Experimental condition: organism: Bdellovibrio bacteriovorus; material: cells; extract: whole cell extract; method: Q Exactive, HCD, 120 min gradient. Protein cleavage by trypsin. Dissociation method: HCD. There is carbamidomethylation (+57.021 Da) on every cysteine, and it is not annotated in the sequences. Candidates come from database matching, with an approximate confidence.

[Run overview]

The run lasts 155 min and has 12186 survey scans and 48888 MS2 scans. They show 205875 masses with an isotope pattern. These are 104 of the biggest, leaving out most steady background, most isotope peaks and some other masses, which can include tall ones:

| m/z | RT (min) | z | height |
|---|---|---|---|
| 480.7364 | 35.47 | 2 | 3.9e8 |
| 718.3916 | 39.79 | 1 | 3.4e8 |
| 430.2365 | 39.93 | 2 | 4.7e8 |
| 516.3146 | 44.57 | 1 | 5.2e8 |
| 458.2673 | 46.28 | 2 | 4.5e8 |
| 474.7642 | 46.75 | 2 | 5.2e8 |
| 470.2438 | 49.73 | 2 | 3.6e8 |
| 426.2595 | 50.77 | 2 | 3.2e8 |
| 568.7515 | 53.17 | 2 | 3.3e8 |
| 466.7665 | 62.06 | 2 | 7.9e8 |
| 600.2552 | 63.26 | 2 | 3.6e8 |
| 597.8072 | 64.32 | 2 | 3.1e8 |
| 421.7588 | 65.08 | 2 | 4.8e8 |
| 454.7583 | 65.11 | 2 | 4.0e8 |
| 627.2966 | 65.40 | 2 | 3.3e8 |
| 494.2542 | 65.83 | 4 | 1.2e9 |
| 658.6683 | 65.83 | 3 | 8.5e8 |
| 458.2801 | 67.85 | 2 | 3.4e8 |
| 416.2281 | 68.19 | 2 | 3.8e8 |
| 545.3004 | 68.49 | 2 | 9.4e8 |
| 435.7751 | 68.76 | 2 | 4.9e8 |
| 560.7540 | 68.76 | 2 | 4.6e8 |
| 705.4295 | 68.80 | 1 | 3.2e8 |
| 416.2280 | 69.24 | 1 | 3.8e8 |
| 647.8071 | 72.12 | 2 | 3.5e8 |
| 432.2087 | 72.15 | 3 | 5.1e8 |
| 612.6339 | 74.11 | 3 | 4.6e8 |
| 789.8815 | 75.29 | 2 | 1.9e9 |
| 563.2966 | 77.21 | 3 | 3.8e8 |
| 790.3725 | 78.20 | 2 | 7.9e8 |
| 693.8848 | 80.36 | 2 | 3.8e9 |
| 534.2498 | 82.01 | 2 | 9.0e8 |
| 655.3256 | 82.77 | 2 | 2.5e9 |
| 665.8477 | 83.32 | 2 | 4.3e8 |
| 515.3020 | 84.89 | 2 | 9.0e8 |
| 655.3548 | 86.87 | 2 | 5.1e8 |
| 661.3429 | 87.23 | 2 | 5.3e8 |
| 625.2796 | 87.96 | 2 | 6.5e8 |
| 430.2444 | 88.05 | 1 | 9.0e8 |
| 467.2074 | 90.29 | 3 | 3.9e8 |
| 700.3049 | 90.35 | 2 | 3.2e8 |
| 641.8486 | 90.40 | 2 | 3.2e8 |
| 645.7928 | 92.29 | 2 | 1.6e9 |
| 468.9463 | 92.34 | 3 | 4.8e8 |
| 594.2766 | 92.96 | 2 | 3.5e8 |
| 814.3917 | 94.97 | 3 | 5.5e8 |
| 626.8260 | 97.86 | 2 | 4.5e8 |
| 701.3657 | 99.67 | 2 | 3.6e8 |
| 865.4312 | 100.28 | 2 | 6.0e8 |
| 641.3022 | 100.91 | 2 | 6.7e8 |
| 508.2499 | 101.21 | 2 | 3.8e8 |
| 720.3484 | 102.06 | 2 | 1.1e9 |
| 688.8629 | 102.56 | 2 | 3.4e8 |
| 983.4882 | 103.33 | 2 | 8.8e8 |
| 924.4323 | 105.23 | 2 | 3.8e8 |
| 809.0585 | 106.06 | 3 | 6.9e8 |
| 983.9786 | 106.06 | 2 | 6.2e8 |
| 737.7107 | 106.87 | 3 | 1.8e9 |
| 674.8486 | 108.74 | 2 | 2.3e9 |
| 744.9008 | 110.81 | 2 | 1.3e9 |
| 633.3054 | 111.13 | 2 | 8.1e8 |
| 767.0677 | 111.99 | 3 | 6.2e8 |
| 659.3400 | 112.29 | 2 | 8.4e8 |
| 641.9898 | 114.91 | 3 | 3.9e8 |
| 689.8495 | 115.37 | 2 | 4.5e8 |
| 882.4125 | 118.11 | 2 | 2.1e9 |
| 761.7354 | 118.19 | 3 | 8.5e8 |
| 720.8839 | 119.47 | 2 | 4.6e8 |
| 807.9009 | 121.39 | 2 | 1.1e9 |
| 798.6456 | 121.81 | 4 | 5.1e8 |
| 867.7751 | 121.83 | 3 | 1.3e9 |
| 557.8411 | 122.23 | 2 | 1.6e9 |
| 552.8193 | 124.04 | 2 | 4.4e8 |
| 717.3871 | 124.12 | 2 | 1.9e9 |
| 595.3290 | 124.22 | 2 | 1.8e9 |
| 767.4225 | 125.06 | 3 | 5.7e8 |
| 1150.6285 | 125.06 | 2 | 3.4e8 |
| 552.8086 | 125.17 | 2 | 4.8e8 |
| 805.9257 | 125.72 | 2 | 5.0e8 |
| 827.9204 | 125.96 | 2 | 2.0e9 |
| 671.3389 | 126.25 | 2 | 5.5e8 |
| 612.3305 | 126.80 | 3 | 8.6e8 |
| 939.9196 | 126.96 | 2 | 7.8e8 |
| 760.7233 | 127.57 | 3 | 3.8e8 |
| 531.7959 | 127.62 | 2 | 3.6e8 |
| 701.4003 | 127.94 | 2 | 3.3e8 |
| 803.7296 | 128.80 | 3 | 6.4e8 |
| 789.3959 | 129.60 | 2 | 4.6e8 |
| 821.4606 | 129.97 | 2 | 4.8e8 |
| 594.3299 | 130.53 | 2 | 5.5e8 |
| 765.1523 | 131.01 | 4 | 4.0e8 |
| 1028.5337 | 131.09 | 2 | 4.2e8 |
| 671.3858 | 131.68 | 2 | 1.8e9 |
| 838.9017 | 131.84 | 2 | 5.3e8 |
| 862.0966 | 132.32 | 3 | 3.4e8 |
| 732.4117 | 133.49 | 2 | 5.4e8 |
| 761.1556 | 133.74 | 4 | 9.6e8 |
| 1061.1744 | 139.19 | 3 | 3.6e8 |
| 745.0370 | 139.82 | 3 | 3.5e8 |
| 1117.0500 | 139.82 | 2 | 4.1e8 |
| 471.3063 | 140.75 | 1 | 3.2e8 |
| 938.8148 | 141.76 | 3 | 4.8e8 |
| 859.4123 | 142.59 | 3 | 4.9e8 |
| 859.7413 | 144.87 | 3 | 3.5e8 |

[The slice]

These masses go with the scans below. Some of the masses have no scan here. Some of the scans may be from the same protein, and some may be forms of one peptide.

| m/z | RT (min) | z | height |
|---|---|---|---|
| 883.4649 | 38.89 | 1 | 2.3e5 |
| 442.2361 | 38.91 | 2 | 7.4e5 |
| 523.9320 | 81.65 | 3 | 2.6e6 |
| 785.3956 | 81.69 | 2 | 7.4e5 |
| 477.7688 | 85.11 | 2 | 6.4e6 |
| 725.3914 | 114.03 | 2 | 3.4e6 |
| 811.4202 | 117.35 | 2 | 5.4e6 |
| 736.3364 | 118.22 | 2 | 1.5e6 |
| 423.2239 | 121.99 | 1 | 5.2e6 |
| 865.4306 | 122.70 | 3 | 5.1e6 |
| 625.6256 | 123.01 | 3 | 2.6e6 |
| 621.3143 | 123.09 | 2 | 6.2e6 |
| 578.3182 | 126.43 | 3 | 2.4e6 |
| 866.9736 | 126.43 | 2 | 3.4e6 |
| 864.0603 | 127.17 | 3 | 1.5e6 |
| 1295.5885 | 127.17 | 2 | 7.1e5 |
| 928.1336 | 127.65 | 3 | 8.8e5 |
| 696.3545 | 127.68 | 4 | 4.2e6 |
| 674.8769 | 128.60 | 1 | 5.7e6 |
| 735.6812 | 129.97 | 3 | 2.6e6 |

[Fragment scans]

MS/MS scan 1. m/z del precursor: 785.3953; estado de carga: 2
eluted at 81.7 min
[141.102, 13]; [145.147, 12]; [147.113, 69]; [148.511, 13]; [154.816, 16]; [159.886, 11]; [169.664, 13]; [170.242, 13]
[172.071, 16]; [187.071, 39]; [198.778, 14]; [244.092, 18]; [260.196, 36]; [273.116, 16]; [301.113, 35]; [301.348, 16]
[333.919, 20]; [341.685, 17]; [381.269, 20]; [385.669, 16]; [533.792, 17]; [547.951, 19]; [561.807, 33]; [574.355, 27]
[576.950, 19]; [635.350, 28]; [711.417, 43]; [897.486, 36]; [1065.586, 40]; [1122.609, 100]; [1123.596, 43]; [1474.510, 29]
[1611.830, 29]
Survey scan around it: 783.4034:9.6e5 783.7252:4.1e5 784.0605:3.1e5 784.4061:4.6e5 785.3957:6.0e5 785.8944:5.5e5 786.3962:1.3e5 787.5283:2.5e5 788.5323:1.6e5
Ions assigned:
m/z 147.113: y1
m/z 260.196: y2
m/z 574.355: y5
m/z 711.417: y6
m/z 897.486: y7
m/z 1065.586: y9
m/z 1122.609: y10
m/z 561.807: y10^2
m/z 635.350: y11^2
m/z 172.071: b3
m/z 301.113: b4
m/z 187.071: internal GE
m/z 244.092: internal GGE
Sequence: GGGEFGPAWHQSVLK [confident]
From: Prolyl oligopeptidase family protein (Bd3466, Q6MHS4)

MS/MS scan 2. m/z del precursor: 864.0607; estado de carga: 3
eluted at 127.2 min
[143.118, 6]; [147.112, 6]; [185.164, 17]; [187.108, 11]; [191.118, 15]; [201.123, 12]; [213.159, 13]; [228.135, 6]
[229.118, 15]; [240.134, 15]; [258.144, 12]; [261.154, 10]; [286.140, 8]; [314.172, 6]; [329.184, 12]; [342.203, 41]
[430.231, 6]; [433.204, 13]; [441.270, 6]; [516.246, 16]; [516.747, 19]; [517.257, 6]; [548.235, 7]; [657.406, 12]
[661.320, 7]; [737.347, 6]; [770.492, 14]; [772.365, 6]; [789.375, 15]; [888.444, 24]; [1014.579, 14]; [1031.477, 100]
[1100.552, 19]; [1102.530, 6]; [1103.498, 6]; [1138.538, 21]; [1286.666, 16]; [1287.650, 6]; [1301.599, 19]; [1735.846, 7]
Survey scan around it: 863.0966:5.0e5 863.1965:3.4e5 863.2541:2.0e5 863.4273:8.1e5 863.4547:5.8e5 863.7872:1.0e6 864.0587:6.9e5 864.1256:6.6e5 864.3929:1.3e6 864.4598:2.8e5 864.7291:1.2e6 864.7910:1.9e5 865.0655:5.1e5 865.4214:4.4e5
Ions assigned:
m/z 147.112: y1
m/z 261.154: y2
m/z 433.204: y4
m/z 548.235: y5
m/z 661.320: y6
m/z 789.375: y7
m/z 888.444: y8
m/z 1138.538: y10
m/z 1301.599: y11
m/z 213.159: b2
m/z 517.257: y9-H2O^2
m/z 185.164: a2
m/z 286.140: internal LDG
Sequence: LVMEGEPTDMSVYSYVQLDGDNK [fairly confident]
From: Prolyl oligopeptidase family protein (Bd3466, Q6MHS4)

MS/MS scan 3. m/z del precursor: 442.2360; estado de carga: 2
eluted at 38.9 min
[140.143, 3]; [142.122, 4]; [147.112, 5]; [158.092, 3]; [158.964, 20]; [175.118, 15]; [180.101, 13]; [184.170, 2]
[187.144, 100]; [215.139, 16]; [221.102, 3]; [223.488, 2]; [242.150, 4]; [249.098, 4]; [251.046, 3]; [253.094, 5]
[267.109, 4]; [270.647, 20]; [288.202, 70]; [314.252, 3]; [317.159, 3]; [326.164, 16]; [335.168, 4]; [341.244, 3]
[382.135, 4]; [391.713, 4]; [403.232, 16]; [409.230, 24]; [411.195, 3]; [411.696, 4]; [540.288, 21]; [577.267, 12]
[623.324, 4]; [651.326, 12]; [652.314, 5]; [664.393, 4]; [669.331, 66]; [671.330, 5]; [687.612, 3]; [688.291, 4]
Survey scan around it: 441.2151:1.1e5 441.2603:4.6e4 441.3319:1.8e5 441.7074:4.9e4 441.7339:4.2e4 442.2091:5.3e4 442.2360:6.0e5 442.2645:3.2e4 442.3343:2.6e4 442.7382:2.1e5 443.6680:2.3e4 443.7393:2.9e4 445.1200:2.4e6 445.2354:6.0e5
Ions assigned:
m/z 175.118: y1
m/z 288.202: y2
m/z 403.232: y3
m/z 540.288: y4
m/z 270.647: y4^2
m/z 669.331: y5
m/z 335.168: y5^2
m/z 391.713: y6^2
m/z 215.139: b2
m/z 158.092: y1-NH3
m/z 651.326: y5-H2O
m/z 326.164: y5-H2O^2
m/z 187.144: a2
m/z 249.098: internal EH-H2O
m/z 253.094: internal HD
m/z 267.109: internal EH
m/z 382.135: internal EHD
Sequence: TIEHDLR [confident]
From: Prolyl oligopeptidase family protein (Bd3466, Q6MHS4)

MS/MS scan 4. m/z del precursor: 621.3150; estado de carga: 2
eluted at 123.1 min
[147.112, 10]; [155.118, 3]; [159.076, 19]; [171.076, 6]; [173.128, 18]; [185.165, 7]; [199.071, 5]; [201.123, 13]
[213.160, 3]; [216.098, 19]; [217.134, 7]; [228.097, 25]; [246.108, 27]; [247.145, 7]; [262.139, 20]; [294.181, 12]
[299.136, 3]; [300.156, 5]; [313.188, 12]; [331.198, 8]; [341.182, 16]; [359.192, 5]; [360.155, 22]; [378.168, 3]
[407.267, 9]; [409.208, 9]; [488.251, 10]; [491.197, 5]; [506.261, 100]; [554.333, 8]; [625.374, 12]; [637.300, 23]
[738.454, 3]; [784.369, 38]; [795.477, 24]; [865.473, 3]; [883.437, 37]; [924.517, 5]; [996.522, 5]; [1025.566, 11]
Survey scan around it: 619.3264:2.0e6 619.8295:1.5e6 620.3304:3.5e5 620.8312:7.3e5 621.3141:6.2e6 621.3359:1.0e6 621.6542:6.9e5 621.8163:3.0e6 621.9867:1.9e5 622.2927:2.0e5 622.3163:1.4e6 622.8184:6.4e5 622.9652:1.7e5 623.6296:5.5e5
Ions assigned:
m/z 147.112: y1
m/z 262.139: y2
m/z 409.208: y3
m/z 506.261: y4
m/z 637.300: y5
m/z 784.369: y6
m/z 883.437: y7
m/z 996.522: y8
m/z 159.076: b2
m/z 246.108: b3
m/z 359.192: b4
m/z 488.251: y4-H2O
m/z 228.097: b3-H2O
m/z 341.182: b4-H2O
m/z 331.198: a4
m/z 173.128: internal SI-CO
m/z 185.165: internal IV-CO
m/z 201.123: internal SI
m/z 213.160: internal IV
m/z 247.145: internal VF
m/z 360.155: internal PFD
m/z 491.197: internal MPFD
Sequence: TGSIVFMPFDK [confident]
From: Prolyl oligopeptidase family protein (Bd3466, Q6MHS4)
Likely interfering peptide: TNTEGIAFLFK (2+), giving b2 216.098, y2 294.181, y3 407.267, y4 554.333, y5 625.374, y6 738.454, y7 795.477, y8 924.517, y9 1025.566

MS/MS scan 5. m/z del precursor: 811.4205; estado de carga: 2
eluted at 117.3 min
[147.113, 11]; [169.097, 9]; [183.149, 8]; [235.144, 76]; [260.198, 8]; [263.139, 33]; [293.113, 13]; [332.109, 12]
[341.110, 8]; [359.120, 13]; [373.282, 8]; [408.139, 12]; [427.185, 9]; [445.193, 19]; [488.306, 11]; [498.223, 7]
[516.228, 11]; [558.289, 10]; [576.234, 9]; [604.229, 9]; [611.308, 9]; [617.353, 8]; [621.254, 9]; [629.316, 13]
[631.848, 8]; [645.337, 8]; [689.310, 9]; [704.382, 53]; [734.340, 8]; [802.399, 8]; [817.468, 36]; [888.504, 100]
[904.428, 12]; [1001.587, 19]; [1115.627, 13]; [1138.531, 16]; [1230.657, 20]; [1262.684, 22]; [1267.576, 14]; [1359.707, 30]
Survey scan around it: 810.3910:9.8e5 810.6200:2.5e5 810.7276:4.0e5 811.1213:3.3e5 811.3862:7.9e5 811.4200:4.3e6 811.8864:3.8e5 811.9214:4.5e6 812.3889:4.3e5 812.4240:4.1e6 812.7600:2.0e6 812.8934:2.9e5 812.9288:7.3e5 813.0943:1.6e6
Ions assigned:
m/z 147.113: y1
m/z 260.198: y2
m/z 373.282: y3
m/z 488.306: y4
m/z 617.353: y5
m/z 704.382: y6
m/z 817.468: y7
m/z 888.504: y8
m/z 1001.587: y9
m/z 1115.627: y10
m/z 1230.657: y11
m/z 1359.707: y12
m/z 263.139: b2
m/z 621.254: b5
m/z 734.340: b6
m/z 604.229: b5-NH3
m/z 235.144: a2
m/z 293.113: internal YE
m/z 332.109: internal SED
m/z 341.110: internal EDN-H2O
m/z 359.120: internal EDN
m/z 408.139: internal YED
m/z 445.193: internal ISED
Sequence: VYEDNIAISEDLIK [confident]
From: Prolyl oligopeptidase family protein (Bd3466, Q6MHS4)

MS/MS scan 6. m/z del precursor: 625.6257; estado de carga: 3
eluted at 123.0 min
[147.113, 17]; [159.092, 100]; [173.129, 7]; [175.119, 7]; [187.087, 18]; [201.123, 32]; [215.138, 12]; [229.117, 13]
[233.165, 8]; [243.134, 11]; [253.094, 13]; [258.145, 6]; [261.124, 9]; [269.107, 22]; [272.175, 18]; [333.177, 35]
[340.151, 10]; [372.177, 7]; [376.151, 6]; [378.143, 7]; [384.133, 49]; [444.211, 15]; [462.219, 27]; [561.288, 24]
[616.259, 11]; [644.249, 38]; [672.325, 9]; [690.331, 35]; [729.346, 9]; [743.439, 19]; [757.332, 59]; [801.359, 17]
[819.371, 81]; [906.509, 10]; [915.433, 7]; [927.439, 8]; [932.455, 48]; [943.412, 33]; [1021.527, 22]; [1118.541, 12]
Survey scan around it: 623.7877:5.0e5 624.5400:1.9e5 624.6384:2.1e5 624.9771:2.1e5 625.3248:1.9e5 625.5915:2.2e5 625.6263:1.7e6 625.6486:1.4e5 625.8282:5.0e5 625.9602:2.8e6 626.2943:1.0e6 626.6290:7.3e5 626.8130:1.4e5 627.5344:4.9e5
Ions assigned:
m/z 147.113: y1
m/z 333.177: y3
m/z 462.219: y4
m/z 561.288: y5
m/z 690.331: y6
m/z 819.371: y7
m/z 932.455: y8
m/z 1118.541: y9
m/z 269.107: b2
m/z 384.133: b3
m/z 644.249: b5
m/z 757.332: b6
m/z 943.412: b7
m/z 258.145: y2-H2O
m/z 444.211: y4-H2O
m/z 672.325: y6-H2O
m/z 801.359: y7-H2O
m/z 915.433: y8-NH3
m/z 616.259: a5
m/z 201.123: internal EV-CO
m/z 215.138: internal LE-CO
m/z 229.117: internal EV
m/z 243.134: internal LE
m/z 253.094: internal HD
m/z 261.124: internal PY
m/z 372.177: internal LEE
m/z 376.151: internal DPY
m/z 159.092: imm(W)
Sequence: MHDPYLWLEEVEGEK [confident]
From: Prolyl oligopeptidase family protein (Bd3466, Q6MHS4)

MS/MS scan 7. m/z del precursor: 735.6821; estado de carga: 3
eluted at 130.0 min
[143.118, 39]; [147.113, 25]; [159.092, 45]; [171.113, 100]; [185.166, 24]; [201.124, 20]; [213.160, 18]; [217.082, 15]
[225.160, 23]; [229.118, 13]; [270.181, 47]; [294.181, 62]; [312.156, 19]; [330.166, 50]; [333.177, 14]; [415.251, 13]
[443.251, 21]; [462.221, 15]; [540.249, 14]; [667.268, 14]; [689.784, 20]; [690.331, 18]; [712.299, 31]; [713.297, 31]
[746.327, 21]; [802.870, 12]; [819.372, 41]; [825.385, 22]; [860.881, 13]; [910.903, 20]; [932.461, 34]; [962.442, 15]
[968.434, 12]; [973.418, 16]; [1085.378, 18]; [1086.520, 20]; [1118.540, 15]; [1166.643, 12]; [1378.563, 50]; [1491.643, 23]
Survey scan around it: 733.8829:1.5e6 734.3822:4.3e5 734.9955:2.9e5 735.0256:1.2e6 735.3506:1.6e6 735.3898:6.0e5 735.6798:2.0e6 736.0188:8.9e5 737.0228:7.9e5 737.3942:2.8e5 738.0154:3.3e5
Ions assigned:
m/z 147.113: y1
m/z 333.177: y3
m/z 462.221: y4
m/z 690.331: y6
m/z 819.372: y7
m/z 932.461: y8
m/z 1118.540: y9
m/z 217.082: b2
m/z 330.166: b3
m/z 713.297: b6
m/z 973.418: b8
m/z 312.156: b3-H2O
m/z 159.092: imm(W)
Sequence: ESLMHDPYLWLEEVEGEK at M+1 [confident]
From: Prolyl oligopeptidase family protein (Bd3466, Q6MHS4)

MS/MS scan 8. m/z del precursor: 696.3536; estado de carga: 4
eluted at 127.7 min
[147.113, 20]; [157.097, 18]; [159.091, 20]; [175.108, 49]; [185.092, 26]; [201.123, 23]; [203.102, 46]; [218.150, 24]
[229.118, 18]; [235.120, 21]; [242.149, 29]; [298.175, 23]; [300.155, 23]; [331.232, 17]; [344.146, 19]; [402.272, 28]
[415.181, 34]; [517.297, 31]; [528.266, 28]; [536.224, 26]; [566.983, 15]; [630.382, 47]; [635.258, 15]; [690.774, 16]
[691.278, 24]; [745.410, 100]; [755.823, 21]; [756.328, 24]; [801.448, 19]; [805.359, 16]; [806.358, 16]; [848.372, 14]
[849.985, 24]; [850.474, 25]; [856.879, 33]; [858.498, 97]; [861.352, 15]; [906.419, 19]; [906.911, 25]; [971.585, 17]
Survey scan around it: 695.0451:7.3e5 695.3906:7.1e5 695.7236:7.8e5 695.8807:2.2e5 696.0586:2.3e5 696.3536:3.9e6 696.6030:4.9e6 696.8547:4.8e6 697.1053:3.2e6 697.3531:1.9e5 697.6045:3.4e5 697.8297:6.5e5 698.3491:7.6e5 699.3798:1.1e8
Ions assigned:
m/z 147.113: y1
m/z 218.150: y2
m/z 331.232: y3
m/z 402.272: y4
m/z 517.297: y5
m/z 630.382: y6
m/z 745.410: y7
m/z 858.498: y8
m/z 971.585: y9
m/z 203.102: b2
m/z 856.879: b14^2
m/z 906.419: b15^2
m/z 201.123: y2-NH3
m/z 185.092: b2-H2O
m/z 298.175: b3-H2O
m/z 848.372: b14-NH3^2
m/z 175.108: a2
m/z 229.118: internal LD
m/z 235.120: internal HP
m/z 242.149: internal LQ
m/z 300.155: internal IDA
m/z 344.146: internal DID
m/z 415.181: internal DIDA
m/z 536.224: internal PHWD
m/z 159.091: imm(W)
Sequence: TTLQNYMTSHPHWDVILDIDALAK [fairly confident]
From: Prolyl oligopeptidase family protein (Bd3466, Q6MHS4)

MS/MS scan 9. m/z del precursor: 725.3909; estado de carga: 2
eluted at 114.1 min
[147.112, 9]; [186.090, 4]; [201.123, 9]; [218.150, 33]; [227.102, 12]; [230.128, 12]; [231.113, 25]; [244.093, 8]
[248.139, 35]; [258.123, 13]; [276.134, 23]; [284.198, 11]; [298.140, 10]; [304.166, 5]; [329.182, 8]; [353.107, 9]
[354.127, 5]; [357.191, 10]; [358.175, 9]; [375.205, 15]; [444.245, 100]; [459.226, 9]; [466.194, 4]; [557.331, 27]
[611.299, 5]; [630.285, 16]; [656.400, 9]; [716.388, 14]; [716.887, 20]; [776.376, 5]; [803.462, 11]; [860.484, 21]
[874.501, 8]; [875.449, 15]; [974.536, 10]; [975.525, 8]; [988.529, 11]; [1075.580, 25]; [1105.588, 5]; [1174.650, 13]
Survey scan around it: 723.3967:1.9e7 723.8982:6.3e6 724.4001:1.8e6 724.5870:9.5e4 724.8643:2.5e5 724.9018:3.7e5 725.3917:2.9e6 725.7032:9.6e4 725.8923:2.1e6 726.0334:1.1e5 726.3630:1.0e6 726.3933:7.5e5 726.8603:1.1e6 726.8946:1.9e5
Ions assigned:
m/z 147.112: y1
m/z 218.150: y2
m/z 444.245: y4
m/z 557.331: y5
m/z 656.400: y6
m/z 803.462: y7
m/z 860.484: y8
m/z 974.536: y9
m/z 1075.580: y10
m/z 1174.650: y11
m/z 276.134: b2
m/z 375.205: b3
m/z 201.123: y2-NH3
m/z 329.182: y3-H2O
m/z 258.123: b2-H2O
m/z 357.191: b3-H2O
m/z 358.175: b3-NH3
m/z 459.226: b4-NH3
m/z 630.285: b6-NH3
m/z 776.376: b7-H2O
m/z 875.449: b8-H2O
m/z 988.529: b9-H2O
m/z 248.139: a2
m/z 716.388: precursor-H2O^2
m/z 716.887: precursor-NH3^2
m/z 227.102: internal PE
m/z 298.140: internal PEA
m/z 304.166: internal GFV
Sequence: QFVTNGFVLPEAK [confident]
From: Prolyl oligopeptidase family protein (Bd3466, Q6MHS4)

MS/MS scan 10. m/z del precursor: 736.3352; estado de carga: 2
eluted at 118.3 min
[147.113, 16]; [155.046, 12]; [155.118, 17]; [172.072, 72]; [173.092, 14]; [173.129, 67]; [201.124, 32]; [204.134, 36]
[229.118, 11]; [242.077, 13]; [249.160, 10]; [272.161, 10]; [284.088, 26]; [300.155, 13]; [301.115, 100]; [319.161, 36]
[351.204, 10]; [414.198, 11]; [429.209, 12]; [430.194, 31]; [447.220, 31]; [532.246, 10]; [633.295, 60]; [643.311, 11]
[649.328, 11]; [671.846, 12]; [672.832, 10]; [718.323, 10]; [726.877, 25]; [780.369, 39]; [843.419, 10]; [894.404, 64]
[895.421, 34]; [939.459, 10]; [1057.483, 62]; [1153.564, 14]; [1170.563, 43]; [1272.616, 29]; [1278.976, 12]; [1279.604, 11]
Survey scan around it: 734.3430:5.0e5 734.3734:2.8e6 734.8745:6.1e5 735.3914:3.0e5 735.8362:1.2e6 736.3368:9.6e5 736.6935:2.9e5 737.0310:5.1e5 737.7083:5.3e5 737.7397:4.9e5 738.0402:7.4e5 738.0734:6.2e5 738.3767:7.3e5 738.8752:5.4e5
Ions assigned:
m/z 147.113: y1
m/z 204.134: y2
m/z 319.161: y3
m/z 447.220: y4
m/z 633.295: y5
m/z 780.369: y6
m/z 894.404: y7
m/z 1057.483: y8
m/z 1170.563: y9
m/z 172.072: b2
m/z 301.115: b3
m/z 414.198: b4
m/z 429.209: y4-H2O
m/z 430.194: y4-NH3
m/z 155.046: b2-NH3
m/z 284.088: b3-NH3
m/z 300.155: internal GEL
Sequence: NGELYNFWQDGK at M+1 [confident]
From: Prolyl oligopeptidase family protein (Bd3466, Q6MHS4)

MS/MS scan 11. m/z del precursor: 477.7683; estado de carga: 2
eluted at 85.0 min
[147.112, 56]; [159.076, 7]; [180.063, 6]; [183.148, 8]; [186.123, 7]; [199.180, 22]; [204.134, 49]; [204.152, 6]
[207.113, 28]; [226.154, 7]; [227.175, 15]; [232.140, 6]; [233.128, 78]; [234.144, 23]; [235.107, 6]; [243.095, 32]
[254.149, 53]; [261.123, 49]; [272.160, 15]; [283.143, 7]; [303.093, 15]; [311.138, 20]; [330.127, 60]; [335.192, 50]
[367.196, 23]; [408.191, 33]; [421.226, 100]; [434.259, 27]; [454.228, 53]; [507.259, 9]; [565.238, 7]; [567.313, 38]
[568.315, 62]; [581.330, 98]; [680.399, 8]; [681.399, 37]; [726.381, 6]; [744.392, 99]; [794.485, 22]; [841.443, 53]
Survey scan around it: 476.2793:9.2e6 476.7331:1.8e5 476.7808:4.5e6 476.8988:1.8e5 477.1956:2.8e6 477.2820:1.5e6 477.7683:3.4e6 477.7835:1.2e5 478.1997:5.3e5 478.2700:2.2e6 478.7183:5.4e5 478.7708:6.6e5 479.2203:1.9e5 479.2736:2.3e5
Ions assigned:
m/z 147.112: y1
m/z 234.144: y2
m/z 335.192: y3
m/z 434.259: y4
m/z 581.330: y5
m/z 744.392: y6
m/z 841.443: y7
m/z 421.226: y7^2
m/z 726.381: y6-H2O
m/z 183.148: a2
m/z 233.128: internal PY-CO
m/z 261.123: internal PY
m/z 283.143: internal YF-CO
m/z 311.138: internal YF
m/z 408.191: internal PYF
m/z 507.259: internal PYFV
Sequence: IPYFVTSK [confident]
From: Prolyl oligopeptidase family protein (Bd3466, Q6MHS4)
Likely interfering peptide: GTLLISYGK (2+), giving b2 159.076, y2 204.134, b3 272.160, y3 367.196, y4 454.228, y5 567.313, y6 680.399

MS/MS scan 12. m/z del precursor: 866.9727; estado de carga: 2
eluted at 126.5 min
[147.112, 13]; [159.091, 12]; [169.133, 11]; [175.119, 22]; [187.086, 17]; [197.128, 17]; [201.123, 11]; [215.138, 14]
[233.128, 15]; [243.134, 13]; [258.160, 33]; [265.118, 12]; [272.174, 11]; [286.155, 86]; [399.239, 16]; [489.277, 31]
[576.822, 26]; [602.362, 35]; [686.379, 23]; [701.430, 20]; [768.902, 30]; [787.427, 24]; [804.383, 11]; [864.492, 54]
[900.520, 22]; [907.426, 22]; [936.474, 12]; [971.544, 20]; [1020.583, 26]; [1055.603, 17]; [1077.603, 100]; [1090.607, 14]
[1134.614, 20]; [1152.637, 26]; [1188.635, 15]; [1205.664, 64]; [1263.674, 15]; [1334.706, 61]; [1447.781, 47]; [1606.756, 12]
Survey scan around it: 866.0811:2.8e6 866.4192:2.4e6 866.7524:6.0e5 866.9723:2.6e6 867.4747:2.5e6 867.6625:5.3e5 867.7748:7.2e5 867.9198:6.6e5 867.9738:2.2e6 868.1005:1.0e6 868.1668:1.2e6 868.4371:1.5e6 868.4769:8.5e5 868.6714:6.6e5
Ions assigned:
m/z 175.119: y1
m/z 489.277: y4
m/z 602.362: y5
m/z 701.430: y6
m/z 864.492: y7
m/z 1020.583: y9
m/z 1077.603: y10
m/z 1205.664: y11
m/z 1334.706: y12
m/z 1447.781: y13
m/z 286.155: b2
m/z 399.239: b3
m/z 1188.635: y11-NH3
m/z 258.160: a2
m/z 201.123: internal IS
m/z 215.138: internal LE-CO
m/z 243.134: internal LE
m/z 159.091: imm(W)
Sequence: VWLEQGGVYVISNLR [confident]
From: Prolyl oligopeptidase family protein (Bd3466, Q6MHS4)

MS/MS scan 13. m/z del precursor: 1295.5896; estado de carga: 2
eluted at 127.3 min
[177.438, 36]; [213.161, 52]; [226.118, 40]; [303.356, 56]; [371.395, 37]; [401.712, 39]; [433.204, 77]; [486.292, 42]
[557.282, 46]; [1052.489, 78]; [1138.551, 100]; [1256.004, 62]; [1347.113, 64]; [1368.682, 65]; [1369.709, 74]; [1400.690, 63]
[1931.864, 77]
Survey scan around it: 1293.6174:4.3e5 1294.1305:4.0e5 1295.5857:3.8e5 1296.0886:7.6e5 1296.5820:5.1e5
The same neutral mass as scan 2, in a different charge state and at about the same time. Recurring here: that scan's b2, y4 and y10.
Ions assigned:
m/z 433.204: y4
m/z 1138.551: y10
m/z 1400.690: y12
m/z 1931.864: y17
m/z 213.161: b2
Sequence: LVMEGEPTDMSVYSYVQLDGDNK [tentative]
From: Prolyl oligopeptidase family protein (Bd3466, Q6MHS4), if the peptide is right

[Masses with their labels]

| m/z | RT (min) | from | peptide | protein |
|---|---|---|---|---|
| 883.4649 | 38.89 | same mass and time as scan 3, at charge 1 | TIEHDLR | Prolyl oligopeptidase family protein (Q6MHS4) |
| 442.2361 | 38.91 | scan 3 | TIEHDLR | Prolyl oligopeptidase family protein (Q6MHS4) |
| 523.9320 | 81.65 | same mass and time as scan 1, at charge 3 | GGGEFGPAWHQSVLK | Prolyl oligopeptidase family protein (Q6MHS4) |
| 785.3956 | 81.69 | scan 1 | GGGEFGPAWHQSVLK | Prolyl oligopeptidase family protein (Q6MHS4) |
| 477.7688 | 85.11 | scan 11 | IPYFVTSK | Prolyl oligopeptidase family protein (Q6MHS4) |
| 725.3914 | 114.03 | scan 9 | QFVTNGFVLPEAK | Prolyl oligopeptidase family protein (Q6MHS4) |
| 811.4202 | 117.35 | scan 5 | VYEDNIAISEDLIK | Prolyl oligopeptidase family protein (Q6MHS4) |
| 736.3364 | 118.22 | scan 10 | NGELYNFWQDGK at M+1 | Prolyl oligopeptidase family protein (Q6MHS4) |
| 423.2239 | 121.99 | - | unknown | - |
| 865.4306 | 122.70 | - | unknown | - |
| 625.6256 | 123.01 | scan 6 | MHDPYLWLEEVEGEK | Prolyl oligopeptidase family protein (Q6MHS4) |
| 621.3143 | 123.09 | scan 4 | TGSIVFMPFDK | Prolyl oligopeptidase family protein (Q6MHS4) |
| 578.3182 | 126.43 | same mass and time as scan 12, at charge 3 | VWLEQGGVYVISNLR | Prolyl oligopeptidase family protein (Q6MHS4) |
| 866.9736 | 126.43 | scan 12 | VWLEQGGVYVISNLR | Prolyl oligopeptidase family protein (Q6MHS4) |
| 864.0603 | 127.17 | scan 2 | LVMEGEPTDMSVYSYVQLDGDNK | Prolyl oligopeptidase family protein (Q6MHS4) |
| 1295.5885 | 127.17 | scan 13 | LVMEGEPTDMSVYSYVQLDGDNK (uncertain) | Prolyl oligopeptidase family protein (Q6MHS4), if the peptide is right |
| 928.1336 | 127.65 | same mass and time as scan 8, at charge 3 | TTLQNYMTSHPHWDVILDIDALAK | Prolyl oligopeptidase family protein (Q6MHS4) |
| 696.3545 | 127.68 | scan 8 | TTLQNYMTSHPHWDVILDIDALAK | Prolyl oligopeptidase family protein (Q6MHS4) |
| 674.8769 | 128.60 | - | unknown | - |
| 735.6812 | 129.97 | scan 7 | ESLMHDPYLWLEEVEGEK at M+1 | Prolyl oligopeptidase family protein (Q6MHS4) |

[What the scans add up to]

- Scans 1, 2, 3, 4, 5, 6, 7, 8, 9, 10, 11 and 12: 12 peptides of Prolyl oligopeptidase family protein (Bd3466, Q6MHS4). These scans cover residues 26-43, 67-73, 89-100, 109-132, 176-188, 233-255, 311-321, 457-464, 498-527 and 533-546 of its 701 residues. Scan 13 may belong here too.